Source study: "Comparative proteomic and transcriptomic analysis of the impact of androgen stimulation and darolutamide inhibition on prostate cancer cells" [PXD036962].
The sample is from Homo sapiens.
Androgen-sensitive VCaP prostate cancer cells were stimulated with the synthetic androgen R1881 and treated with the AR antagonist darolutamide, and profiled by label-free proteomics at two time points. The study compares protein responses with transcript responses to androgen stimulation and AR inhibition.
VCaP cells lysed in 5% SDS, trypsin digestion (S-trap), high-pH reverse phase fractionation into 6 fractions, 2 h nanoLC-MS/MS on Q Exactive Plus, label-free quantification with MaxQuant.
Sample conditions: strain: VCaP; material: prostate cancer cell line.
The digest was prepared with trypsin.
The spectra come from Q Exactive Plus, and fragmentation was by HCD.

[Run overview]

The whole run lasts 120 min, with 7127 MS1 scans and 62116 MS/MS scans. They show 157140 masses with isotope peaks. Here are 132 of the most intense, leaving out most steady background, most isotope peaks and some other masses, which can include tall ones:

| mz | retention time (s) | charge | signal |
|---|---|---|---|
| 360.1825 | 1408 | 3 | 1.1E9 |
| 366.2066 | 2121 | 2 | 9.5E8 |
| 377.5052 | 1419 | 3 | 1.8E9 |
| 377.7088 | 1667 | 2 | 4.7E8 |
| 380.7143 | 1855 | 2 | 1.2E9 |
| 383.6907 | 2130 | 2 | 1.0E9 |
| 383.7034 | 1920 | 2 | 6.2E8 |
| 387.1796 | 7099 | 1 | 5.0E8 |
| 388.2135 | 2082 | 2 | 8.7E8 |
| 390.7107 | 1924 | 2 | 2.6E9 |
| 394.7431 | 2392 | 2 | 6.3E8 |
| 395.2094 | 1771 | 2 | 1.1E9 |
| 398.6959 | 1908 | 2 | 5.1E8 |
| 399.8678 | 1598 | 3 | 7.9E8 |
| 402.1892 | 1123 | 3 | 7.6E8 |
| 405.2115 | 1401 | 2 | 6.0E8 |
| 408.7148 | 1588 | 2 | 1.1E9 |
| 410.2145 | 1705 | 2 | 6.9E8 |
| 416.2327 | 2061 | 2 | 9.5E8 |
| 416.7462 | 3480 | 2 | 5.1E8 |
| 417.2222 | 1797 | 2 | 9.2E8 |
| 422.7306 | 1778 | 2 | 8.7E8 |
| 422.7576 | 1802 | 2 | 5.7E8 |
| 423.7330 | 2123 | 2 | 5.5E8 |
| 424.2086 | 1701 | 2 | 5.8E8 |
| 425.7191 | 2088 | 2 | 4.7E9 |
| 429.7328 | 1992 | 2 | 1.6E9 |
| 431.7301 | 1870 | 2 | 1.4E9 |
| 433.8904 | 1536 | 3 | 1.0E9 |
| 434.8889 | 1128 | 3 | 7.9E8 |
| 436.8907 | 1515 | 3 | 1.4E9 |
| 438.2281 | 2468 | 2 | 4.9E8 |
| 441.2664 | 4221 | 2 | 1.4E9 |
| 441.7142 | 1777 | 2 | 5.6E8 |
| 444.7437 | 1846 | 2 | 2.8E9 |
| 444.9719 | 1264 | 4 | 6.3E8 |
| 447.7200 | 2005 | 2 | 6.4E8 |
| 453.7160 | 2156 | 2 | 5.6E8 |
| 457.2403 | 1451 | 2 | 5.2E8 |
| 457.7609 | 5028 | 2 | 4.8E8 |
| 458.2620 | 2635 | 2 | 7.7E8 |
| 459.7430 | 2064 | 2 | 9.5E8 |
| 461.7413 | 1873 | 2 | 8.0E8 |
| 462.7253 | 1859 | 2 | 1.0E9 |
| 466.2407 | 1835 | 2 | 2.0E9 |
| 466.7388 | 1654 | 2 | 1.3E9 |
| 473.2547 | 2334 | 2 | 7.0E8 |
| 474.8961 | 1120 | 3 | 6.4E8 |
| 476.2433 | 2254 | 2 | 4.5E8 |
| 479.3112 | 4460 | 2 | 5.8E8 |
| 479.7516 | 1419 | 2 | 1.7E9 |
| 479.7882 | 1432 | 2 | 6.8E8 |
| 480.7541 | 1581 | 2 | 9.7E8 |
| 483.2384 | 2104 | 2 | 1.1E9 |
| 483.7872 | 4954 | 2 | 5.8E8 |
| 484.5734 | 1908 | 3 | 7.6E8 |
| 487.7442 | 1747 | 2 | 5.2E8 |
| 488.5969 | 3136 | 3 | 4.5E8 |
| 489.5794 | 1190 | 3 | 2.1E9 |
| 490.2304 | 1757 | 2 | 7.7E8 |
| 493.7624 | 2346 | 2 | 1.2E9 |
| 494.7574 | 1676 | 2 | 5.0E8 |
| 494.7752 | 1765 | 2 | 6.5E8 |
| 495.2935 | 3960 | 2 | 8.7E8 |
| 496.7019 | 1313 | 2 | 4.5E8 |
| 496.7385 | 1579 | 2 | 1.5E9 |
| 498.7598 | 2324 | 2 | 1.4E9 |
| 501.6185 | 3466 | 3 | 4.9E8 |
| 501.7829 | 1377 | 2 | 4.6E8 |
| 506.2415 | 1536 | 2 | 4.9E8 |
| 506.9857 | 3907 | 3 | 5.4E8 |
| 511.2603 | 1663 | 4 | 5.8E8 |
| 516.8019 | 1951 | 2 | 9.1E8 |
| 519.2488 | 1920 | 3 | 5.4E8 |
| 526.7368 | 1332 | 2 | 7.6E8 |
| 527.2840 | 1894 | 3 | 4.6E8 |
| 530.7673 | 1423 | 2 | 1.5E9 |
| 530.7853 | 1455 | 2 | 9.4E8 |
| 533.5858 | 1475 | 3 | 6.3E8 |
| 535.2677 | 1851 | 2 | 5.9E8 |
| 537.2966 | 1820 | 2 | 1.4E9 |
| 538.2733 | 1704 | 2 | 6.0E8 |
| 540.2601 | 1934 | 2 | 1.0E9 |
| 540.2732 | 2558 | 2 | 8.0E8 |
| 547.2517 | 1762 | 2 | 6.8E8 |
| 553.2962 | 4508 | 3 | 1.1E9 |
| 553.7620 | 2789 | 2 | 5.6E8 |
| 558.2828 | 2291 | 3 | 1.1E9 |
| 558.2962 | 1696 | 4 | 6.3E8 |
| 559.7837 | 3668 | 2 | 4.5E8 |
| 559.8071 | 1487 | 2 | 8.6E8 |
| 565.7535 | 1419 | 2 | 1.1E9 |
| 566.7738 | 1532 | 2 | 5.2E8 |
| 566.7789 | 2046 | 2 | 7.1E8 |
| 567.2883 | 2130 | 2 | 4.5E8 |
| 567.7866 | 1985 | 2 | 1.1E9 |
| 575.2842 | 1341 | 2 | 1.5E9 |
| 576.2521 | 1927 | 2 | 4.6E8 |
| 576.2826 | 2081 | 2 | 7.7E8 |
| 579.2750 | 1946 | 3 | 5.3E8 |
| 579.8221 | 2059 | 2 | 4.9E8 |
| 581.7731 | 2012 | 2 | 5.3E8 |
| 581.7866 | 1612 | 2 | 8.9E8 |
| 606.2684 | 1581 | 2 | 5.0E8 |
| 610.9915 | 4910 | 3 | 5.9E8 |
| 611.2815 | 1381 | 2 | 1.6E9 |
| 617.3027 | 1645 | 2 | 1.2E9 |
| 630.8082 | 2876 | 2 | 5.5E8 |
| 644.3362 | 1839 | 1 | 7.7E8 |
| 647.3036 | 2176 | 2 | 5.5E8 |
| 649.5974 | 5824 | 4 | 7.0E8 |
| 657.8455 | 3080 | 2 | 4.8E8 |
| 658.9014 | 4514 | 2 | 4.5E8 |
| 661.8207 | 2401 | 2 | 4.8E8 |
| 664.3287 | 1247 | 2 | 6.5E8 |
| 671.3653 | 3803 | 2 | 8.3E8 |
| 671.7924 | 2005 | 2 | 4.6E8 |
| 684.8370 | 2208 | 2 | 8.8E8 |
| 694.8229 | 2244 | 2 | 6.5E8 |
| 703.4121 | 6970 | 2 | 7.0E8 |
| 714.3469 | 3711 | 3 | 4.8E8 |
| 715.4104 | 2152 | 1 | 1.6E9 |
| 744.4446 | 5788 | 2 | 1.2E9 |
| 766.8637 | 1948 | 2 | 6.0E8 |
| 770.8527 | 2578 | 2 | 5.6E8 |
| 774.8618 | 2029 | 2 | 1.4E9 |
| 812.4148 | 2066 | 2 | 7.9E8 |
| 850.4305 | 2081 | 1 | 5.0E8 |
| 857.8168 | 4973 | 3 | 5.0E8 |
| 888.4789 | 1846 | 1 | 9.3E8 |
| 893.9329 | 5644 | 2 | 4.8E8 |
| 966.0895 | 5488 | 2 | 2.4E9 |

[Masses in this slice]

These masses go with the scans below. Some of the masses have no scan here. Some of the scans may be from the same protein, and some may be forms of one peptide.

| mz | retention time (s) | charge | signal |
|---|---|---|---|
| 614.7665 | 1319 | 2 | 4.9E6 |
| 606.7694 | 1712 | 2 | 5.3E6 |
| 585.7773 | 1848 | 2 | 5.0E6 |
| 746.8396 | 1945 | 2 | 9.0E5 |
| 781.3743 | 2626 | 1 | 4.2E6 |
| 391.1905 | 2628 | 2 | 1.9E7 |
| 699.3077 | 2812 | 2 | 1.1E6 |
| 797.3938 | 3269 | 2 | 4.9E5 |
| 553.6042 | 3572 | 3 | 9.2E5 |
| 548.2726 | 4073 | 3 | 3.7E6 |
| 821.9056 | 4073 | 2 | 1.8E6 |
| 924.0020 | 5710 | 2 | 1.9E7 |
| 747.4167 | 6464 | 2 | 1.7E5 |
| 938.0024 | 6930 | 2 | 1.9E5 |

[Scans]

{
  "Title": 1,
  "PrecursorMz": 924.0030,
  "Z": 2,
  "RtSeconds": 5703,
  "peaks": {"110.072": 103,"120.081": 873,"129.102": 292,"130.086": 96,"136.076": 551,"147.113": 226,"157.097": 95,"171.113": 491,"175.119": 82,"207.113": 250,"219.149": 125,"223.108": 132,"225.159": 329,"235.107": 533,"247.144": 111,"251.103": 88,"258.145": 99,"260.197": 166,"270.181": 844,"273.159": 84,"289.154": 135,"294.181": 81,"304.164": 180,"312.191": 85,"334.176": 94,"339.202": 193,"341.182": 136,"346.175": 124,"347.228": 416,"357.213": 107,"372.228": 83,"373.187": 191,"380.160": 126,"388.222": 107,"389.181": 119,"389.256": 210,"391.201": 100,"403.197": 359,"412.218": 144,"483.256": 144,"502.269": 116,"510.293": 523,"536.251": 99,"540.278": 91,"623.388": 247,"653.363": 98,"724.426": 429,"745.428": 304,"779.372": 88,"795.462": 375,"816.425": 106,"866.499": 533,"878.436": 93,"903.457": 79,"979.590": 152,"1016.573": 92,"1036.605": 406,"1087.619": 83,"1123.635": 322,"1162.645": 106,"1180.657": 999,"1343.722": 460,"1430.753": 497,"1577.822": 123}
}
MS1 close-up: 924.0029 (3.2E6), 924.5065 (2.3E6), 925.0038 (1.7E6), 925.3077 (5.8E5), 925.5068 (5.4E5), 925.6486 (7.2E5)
Annotated peaks:
147.11  y1 +K
260.20  y2 +L
347.23  y3 +S
510.29  y4 +Y
724.43  y6 +TL
795.46  y7 +A
866.50  y8 +A
979.59  y9 +L
1036.61  y10 +G
1123.64  y11 +S
1180.66  y12 +G
1343.72  y13 +Y
1430.75  y14 +S
1577.82  y15 +F
171.11  b2 +IG
270.18  b3 +V
129.10  y1-H2O
130.09  y1-NH3
1162.65  y12-H2O
157.10  internal GV
207.11  internal FS-CO
219.15  internal VF-CO
223.11  internal SY-CO
235.11  internal FS
247.14  internal VF
251.10  internal SY
258.15  internal SGL
304.16  internal GVF
334.18  internal VFS
357.21  internal LAAT
391.20  internal GVFS
120.08  imm. F
136.08  imm. Y
Ranked matches:
- IGVFSYGSGLAATLYSLK - 99%

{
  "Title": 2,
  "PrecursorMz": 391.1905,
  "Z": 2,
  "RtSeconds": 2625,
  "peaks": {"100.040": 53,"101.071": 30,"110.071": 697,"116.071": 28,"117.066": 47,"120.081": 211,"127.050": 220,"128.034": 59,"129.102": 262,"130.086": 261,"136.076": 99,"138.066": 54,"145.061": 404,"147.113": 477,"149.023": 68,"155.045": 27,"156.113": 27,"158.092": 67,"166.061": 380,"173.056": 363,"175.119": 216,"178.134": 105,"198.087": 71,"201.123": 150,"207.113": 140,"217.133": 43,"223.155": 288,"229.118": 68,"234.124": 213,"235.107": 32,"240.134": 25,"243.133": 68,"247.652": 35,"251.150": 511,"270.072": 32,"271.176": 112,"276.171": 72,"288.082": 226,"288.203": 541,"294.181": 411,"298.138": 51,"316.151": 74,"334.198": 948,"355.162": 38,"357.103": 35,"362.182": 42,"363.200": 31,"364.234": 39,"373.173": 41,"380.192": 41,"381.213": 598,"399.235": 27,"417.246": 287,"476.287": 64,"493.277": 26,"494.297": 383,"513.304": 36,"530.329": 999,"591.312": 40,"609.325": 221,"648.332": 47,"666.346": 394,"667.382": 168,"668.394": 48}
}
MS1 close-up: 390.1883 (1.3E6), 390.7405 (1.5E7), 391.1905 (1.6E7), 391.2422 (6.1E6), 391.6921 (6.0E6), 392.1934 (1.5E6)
Annotated peaks:
147.11  y1 +K
294.18  y2 +F
381.21  y3 +S
494.30  y4 +L
247.65  y4++
609.33  y5 +D
666.35  y6 +G
173.06  b2 +N(+0.98)G
288.08  b3 +D
129.10  y1-H2O
130.09  y1-NH3
276.17  y2-H2O
363.20  y3-H2O
476.29  y4-H2O
591.31  y5-H2O
648.33  y6-H2O
155.05  b2-H2O
270.07  b3-H2O
145.06  a2
298.14  internal DLS-H2O
316.15  internal DLS
373.17  internal GDLS
120.08  imm. F
Ranked matches:
- N(+0.98)GDLSFK - 99%

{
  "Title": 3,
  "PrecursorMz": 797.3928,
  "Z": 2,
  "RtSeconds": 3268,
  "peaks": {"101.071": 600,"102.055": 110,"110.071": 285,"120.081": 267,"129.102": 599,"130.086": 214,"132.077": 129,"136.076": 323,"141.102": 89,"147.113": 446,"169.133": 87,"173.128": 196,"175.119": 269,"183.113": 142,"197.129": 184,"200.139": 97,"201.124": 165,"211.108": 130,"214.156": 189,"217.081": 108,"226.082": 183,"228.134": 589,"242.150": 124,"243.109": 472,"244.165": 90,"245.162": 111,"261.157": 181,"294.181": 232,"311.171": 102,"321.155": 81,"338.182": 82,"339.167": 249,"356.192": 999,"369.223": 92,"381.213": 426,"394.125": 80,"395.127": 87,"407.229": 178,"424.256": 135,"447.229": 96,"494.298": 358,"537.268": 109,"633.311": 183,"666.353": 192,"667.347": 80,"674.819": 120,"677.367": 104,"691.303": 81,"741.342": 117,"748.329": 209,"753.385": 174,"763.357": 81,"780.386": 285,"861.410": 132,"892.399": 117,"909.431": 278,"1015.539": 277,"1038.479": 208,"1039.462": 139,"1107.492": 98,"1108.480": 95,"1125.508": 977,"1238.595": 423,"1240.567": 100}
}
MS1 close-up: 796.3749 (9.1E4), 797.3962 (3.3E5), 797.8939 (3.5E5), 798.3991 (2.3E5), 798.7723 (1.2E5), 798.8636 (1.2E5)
Relative to scan 2, this peptide measures about 812.40 Da heavier. Shared peaks include scan 2's y1, y2, y3, y4 and y6.
Annotated peaks:
147.11  y1 +K
294.18  y2 +F
381.21  y3 +S
494.30  y4 +L
666.35  y6 +GD
780.39  y7 +N
909.43  y8 +E
1038.48  y9 +E
1125.51  y10 +S
1238.60  y11 +L
228.13  b2 +IN
356.19  b3 +Q
129.10  y1-H2O
130.09  y1-NH3
763.36  y7-NH3
892.40  y8-NH3
1107.49  y10-H2O
1108.48  y10-NH3
674.82  y12-H2O++
211.11  b2-NH3
338.18  b3-H2O
339.17  b3-NH3
667.35  b6-H2O
200.14  a2
173.13  internal LS-CO
183.11  internal LS-H2O
201.12  internal LS
214.16  internal QL-CO
217.08  internal SE
242.15  internal QL
243.11  internal NQ
101.07  imm. Q
102.06  imm. E
120.08  imm. F
Ranked matches:
- INQLSEENGDLSFK - 99%

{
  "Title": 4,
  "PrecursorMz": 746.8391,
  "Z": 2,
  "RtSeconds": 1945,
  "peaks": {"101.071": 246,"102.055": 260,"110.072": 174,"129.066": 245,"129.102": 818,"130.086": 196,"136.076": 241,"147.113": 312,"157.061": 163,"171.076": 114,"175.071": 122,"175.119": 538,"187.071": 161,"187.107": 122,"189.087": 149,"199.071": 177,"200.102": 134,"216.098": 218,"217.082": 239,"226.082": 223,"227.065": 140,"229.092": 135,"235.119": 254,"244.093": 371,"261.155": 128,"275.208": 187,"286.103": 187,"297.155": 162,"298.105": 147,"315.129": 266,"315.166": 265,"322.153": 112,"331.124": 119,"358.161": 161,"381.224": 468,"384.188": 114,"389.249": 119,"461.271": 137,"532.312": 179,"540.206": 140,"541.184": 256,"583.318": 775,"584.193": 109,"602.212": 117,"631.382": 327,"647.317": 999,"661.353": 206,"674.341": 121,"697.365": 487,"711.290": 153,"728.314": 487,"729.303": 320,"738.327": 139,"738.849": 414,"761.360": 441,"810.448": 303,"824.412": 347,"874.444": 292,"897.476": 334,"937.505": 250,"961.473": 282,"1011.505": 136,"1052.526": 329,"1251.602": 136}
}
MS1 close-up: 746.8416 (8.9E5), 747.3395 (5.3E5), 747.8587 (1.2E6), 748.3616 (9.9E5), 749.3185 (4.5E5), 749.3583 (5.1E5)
Annotated peaks:
175.12  y1 +R
322.15  y2 +M(+15.99)
647.32  y5 +PEV
761.36  y6 +N
874.44  y7 +L
961.47  y8 +S
175.07  b2 +SS
583.32  y5-CH4SO
697.37  y6-CH4SO
810.45  y7-CH4SO
897.48  y8-CH4SO
157.06  b2-H2O
286.10  b3-H2O
738.33  parent-NH3++
297.16  internal NSL-H2O
315.17  internal NSL
331.12  internal SEN
102.06  imm. E
Ranked matches:
- SSENNSLNPEVM(+15.99)R - 99%

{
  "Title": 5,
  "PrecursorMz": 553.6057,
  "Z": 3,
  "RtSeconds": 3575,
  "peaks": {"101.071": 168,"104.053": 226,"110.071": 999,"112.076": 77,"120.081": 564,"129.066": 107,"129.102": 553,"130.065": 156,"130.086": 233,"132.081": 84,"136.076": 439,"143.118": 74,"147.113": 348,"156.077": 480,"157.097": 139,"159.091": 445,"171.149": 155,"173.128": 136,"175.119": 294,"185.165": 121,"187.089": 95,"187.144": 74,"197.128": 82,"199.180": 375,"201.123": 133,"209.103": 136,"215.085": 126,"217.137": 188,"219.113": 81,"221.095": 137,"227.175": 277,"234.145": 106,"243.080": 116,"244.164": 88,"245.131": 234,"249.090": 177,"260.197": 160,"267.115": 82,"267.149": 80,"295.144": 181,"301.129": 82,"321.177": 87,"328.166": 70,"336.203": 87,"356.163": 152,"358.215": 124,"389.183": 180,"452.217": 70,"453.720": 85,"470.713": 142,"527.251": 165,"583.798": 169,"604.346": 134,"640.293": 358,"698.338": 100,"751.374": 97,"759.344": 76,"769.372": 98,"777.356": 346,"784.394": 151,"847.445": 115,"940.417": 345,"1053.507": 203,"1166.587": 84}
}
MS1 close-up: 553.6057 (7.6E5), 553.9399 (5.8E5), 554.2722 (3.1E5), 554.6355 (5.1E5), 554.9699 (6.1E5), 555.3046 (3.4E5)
Annotated peaks:
147.11  y1 +K
234.15  y2 +S
321.18  y3 +S
452.22  y4 +M
640.29  y6 +ST
777.36  y7 +H
389.18  y7++
940.42  y8 +Y
470.71  y8++
1053.51  y9 +L
527.25  y9++
1166.59  y10 +L
583.80  y10++
249.09  b2 +M(+15.99)T
129.10  y1-H2O
130.09  y1-NH3
759.34  y7-H2O
221.10  a2
358.22  internal MLL
104.05  imm. M
110.07  imm. H
136.08  imm. Y
Ranked matches:
- M(+15.99)TMLLLYHSTMSSK - 60%
- MTM(+15.99)LLLYHSTMSSK - 40%
The site of the modification is ambiguous.

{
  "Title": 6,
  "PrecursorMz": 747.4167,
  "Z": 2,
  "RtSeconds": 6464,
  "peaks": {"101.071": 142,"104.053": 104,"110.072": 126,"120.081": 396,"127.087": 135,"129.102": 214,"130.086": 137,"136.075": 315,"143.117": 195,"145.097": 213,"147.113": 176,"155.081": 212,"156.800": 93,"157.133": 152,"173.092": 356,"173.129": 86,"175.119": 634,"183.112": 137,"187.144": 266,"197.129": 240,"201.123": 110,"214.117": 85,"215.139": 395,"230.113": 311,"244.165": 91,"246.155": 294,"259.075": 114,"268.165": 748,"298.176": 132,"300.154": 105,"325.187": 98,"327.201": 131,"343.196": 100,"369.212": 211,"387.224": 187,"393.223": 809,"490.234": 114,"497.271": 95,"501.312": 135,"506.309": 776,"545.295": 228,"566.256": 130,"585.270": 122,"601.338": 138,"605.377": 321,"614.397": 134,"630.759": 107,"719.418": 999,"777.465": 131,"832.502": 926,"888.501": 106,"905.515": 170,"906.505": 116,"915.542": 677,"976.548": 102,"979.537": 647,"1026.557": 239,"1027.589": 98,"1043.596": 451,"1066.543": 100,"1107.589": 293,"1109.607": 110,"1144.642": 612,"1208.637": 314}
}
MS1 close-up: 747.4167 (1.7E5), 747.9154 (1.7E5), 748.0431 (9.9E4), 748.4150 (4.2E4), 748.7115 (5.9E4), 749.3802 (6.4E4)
Annotated peaks:
175.12  y1 +R
246.16  y2 +A
393.22  y3 +F
506.31  y4 +I
605.38  y5 +V
719.42  y6 +N
832.50  y7 +L
979.54  y8 +M(+15.99)
1107.59  y9 +Q
1208.64  y10 +T
173.09  b2 +AT
387.22  b4 +LT
915.54  y8-CH4SO
1043.60  y9-CH4SO
1144.64  y10-CH4SO
155.08  b2-H2O
268.17  b3-H2O
369.21  b4-H2O
497.27  b5-H2O
145.10  a2
187.14  internal TL-CO
197.13  internal TL-H2O
214.12  internal NV
215.14  internal TL
230.11  internal TQ
325.19  internal LTQ-H2O
327.20  internal LNV
343.20  internal LTQ
490.23  internal LTQM(+15.99)
101.07  imm. Q
104.05  imm. M
120.08  imm. F
Ranked matches:
- ATLTQM(+15.99)LNVIFAR - 90%

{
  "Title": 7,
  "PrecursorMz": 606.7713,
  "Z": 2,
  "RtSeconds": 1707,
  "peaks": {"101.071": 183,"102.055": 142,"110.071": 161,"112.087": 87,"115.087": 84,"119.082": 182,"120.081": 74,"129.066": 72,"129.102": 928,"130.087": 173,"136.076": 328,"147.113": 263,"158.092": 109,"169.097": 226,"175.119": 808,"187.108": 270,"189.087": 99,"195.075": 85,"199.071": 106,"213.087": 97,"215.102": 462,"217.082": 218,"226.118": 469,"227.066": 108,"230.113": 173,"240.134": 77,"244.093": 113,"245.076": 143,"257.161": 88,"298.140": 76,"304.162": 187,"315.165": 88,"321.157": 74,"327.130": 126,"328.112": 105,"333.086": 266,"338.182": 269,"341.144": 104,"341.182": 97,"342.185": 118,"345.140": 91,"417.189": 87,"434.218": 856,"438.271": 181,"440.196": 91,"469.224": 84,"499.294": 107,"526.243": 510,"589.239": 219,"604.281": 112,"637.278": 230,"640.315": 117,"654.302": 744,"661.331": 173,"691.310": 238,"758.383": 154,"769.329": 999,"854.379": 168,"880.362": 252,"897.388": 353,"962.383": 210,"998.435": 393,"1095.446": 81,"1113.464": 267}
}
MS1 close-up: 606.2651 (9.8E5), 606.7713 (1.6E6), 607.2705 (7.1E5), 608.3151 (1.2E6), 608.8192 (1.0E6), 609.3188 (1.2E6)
Annotated peaks:
175.12  y1 +R
338.18  y2 +Y
469.22  y3 +M
526.24  y4 +G
654.30  y5 +Q
769.33  y6 +D
897.39  y7 +Q
998.44  y8 +T
1113.46  y9 +D
215.10  b2 +VD
158.09  y1-NH3
321.16  y2-NH3
637.28  y5-NH3
880.36  y7-NH3
440.20  y7-H2O++
1095.45  y9-H2O
298.14  b3-H2O
187.11  a2
189.09  internal DT-CO
199.07  internal DT-H2O
217.08  internal DT
230.11  internal TQ
244.09  internal QD
327.13  internal DTQ-H2O
345.14  internal DTQ
101.07  imm. Q
112.09  imm. R-NH3
136.08  imm. Y
Ranked matches:
- VDTQDQGMYR - 99%

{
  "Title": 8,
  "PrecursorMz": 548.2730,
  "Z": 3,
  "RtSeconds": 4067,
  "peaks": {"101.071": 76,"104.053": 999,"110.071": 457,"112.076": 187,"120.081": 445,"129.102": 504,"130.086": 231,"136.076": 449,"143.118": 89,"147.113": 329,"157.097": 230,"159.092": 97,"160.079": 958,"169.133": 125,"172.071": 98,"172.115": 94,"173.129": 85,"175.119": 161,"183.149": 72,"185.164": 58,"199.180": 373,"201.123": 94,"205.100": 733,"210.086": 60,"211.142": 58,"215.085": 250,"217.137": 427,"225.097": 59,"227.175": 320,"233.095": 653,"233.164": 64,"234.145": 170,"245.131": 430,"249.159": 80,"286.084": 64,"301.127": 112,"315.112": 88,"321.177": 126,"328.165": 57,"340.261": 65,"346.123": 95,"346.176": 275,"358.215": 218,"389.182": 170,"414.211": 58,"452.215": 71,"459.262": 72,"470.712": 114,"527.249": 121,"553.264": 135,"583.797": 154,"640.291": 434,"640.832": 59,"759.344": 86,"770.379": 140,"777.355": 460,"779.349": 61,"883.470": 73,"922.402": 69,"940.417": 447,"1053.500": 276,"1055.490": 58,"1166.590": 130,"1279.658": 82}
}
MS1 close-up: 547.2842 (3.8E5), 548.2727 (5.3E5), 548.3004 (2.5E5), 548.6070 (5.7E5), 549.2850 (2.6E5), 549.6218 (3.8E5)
Annotated peaks:
147.11  y1 +K
234.15  y2 +S
321.18  y3 +S
452.22  y4 +M
553.26  y5 +T
640.29  y6 +S
777.36  y7 +H
389.18  y7++
940.42  y8 +Y
470.71  y8++
1053.50  y9 +L
1166.59  y10 +L
583.80  y10++
1279.66  y11 +L
233.10  b2 +MT
129.10  y1-H2O
130.09  y1-NH3
759.34  y7-H2O
922.40  y8-H2O
215.09  b2-H2O
346.12  b3-H2O
205.10  a2
199.18  internal LL-CO
217.14  internal ML-CO
225.10  internal HS
227.18  internal LL
245.13  internal ML
301.13  internal YH
340.26  internal LLL
346.18  internal TML
358.22  internal MLL
414.21  internal LYH
459.26  internal TMLL
104.05  imm. M
110.07  imm. H
136.08  imm. Y
Ranked matches:
- MTMLLLYHSTMSSK - 99%

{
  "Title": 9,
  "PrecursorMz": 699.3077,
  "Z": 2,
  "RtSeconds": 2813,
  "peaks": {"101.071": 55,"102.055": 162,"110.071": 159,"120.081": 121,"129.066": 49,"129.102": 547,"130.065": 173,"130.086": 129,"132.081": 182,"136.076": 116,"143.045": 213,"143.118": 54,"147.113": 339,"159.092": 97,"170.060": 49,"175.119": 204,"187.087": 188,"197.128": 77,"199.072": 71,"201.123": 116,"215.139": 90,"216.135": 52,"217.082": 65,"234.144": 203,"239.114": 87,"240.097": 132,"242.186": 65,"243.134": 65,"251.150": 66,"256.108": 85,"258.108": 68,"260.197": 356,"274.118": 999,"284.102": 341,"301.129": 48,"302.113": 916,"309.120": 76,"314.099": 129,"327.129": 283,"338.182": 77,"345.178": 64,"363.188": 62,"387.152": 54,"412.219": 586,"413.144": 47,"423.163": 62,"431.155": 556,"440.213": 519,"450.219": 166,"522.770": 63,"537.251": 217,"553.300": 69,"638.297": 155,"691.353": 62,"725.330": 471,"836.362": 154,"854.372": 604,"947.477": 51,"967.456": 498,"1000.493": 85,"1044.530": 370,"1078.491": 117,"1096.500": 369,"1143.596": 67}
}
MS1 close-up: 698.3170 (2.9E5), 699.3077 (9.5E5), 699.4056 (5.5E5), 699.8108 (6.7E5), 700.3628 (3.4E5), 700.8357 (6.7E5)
Annotated peaks:
147.11  y1 +K
234.14  y2 +S
363.19  y3 +E
450.22  y4 +S
537.25  y5 +S
638.30  y6 +T
725.33  y7 +S
854.37  y8 +E
967.46  y9 +I
1096.50  y10 +E
302.11  b2 +DW
431.16  b3 +E
129.10  y1-H2O
130.09  y1-NH3
216.14  y2-H2O
345.18  y3-H2O
836.36  y8-H2O
1078.49  y10-H2O
284.10  b2-H2O
413.14  b3-H2O
274.12  a2
199.07  internal ES-H2O
215.14  internal EI-CO
217.08  internal ES
243.13  internal EI
102.06  imm. E
159.09  imm. W
Ranked matches:
- DWEIESTSSESK - 99%

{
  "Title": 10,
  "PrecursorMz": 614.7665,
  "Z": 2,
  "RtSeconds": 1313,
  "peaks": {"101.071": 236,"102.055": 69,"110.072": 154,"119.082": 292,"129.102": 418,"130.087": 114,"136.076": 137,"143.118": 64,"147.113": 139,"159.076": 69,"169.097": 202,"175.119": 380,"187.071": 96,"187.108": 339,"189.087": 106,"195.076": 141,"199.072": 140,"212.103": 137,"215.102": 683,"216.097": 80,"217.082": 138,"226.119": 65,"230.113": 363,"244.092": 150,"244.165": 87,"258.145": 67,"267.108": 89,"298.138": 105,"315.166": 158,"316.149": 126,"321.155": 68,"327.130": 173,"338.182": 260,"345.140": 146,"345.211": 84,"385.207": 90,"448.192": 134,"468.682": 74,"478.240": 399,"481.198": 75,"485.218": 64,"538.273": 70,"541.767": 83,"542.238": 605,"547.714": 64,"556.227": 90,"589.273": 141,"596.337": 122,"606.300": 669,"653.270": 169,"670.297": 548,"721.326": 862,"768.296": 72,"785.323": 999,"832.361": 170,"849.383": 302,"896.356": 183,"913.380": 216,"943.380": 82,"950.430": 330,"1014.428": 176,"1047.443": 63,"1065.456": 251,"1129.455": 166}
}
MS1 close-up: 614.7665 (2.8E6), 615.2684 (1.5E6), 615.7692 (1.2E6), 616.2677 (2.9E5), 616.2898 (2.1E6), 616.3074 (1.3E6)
Against scan 7, this peptide measures about 15.99 Da heavier. The peaks in common include that scan's b2, y1 and y2. Shifted by that mass: that scan's y3 to 485.22, y4 to 542.24, y5 to 670.30, y6 to 785.32, y7 to 913.38.
Annotated peaks:
175.12  y1 +R
338.18  y2 +Y
485.22  y3 +M(+15.99)
542.24  y4 +G
670.30  y5 +Q
785.32  y6 +D
913.38  y7 +Q
1014.43  y8 +T
1129.46  y9 +D
215.10  b2 +VD
316.15  b3 +T
321.16  y2-NH3
478.24  y4-CH4SO
606.30  y5-CH4SO
653.27  y5-NH3
721.33  y6-CH4SO
768.30  y6-NH3
849.38  y7-CH4SO
896.36  y7-NH3
448.19  y7-H2O++
950.43  y8-CH4SO
1065.46  y9-CH4SO
556.23  y9-H2O++
298.14  b3-H2O
187.11  a2
189.09  internal DT-CO
199.07  internal DT-H2O
212.10  internal TQ-H2O
216.10  internal QD-CO
217.08  internal DT
230.11  internal TQ
244.09  internal QD
327.13  internal DTQ-H2O
345.14  internal DTQ
101.07  imm. Q
136.08  imm. Y
Ranked matches:
- VDTQDQGM(+15.99)YR - 99%

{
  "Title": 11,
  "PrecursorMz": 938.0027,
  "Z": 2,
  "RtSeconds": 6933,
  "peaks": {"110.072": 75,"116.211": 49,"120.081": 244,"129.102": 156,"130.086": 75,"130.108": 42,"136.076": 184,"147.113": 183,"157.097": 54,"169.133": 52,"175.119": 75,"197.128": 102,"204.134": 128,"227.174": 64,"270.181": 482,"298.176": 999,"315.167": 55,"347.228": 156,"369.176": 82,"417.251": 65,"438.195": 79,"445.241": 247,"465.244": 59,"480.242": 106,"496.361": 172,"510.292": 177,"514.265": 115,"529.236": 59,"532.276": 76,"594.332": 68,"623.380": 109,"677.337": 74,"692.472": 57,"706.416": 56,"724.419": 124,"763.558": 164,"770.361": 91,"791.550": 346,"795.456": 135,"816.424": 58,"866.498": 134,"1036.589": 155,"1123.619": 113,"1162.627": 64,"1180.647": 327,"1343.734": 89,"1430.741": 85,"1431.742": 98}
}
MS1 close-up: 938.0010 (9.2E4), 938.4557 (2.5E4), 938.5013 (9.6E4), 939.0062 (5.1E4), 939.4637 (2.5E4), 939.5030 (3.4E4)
Against scan 1, this peptide measures about 28.00 Da heavier. Recurring here: scan 1's y6, y7, y8, y10, y11, y12, y13 and y14. Shifted by that mass: that scan's b3 to 298.18.
Annotated peaks:
147.11  y1 +K
347.23  y3 +SL
510.29  y4 +Y
623.38  y5 +L
724.42  y6 +T
795.46  y7 +A
866.50  y8 +A
1036.59  y10 +GL
1123.62  y11 +S
1180.65  y12 +G
1343.73  y13 +Y
1430.74  y14 +S
298.18  b3 +(+27.99)-IGV
445.24  b4 +F
532.28  b5 +S
129.10  y1-H2O
130.09  y1-NH3
706.42  y6-H2O
1162.63  y12-H2O
514.27  b5-H2O
677.34  b6-H2O
270.18  a3
417.25  a4
157.10  internal GV
315.17  internal GSGL
120.08  imm. F
136.08  imm. Y
130.11  y1-H2O isotope
1431.74  y14 isotope
Ranked matches:
- (+27.99)-IGVFSYGSGLAATLYSLK - 85%

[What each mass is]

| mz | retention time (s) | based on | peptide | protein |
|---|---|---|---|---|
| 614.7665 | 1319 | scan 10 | VDTQDQGM(+15.99)YR | ARFGEF1 |
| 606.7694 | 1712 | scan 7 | VDTQDQGMYR | ARFGEF1 |
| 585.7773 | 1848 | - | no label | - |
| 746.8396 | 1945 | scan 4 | SSENNSLNPEVM(+15.99)R | CDYL |
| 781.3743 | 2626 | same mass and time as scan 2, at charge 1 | N(+0.98)GDLSFK | NUMA1 (or a close relative) |
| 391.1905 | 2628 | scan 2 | N(+0.98)GDLSFK | NUMA1 (or a close relative) |
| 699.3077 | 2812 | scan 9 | DWEIESTSSESK | USP54 |
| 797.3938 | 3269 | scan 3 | INQLSEENGDLSFK | NUMA1 |
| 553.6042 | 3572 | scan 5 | M(+15.99)TMLLLYHSTMSSK (site uncertain) | NUMA1 |
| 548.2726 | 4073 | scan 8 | MTMLLLYHSTMSSK | NUMA1 |
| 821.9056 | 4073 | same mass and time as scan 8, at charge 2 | MTMLLLYHSTMSSK | NUMA1 |
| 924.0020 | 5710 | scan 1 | IGVFSYGSGLAATLYSLK | HMGCS1 |
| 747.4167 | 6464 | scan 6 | ATLTQM(+15.99)LNVIFAR | ARFGEF1 |
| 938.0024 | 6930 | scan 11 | (+27.99)-IGVFSYGSGLAATLYSLK | HMGCS1 |

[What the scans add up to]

- Scans 2, 3, 5 and 8: 3 peptides of Nuclear mitotic apparatus protein 1 (NUMA1, Q14980). These scans cover residues 98-111 and 313-326 of its 2115 residues. 1 of the peptides could also come from a close relative.
- Scans 6, 7 and 10: 2 peptides of Brefeldin A-inhibited guanine nucleotide-exchange protein 1 (ARFGEF1, Q9Y6D6). These scans cover residues 196-208 and 1663-1672 of its 1849 residues.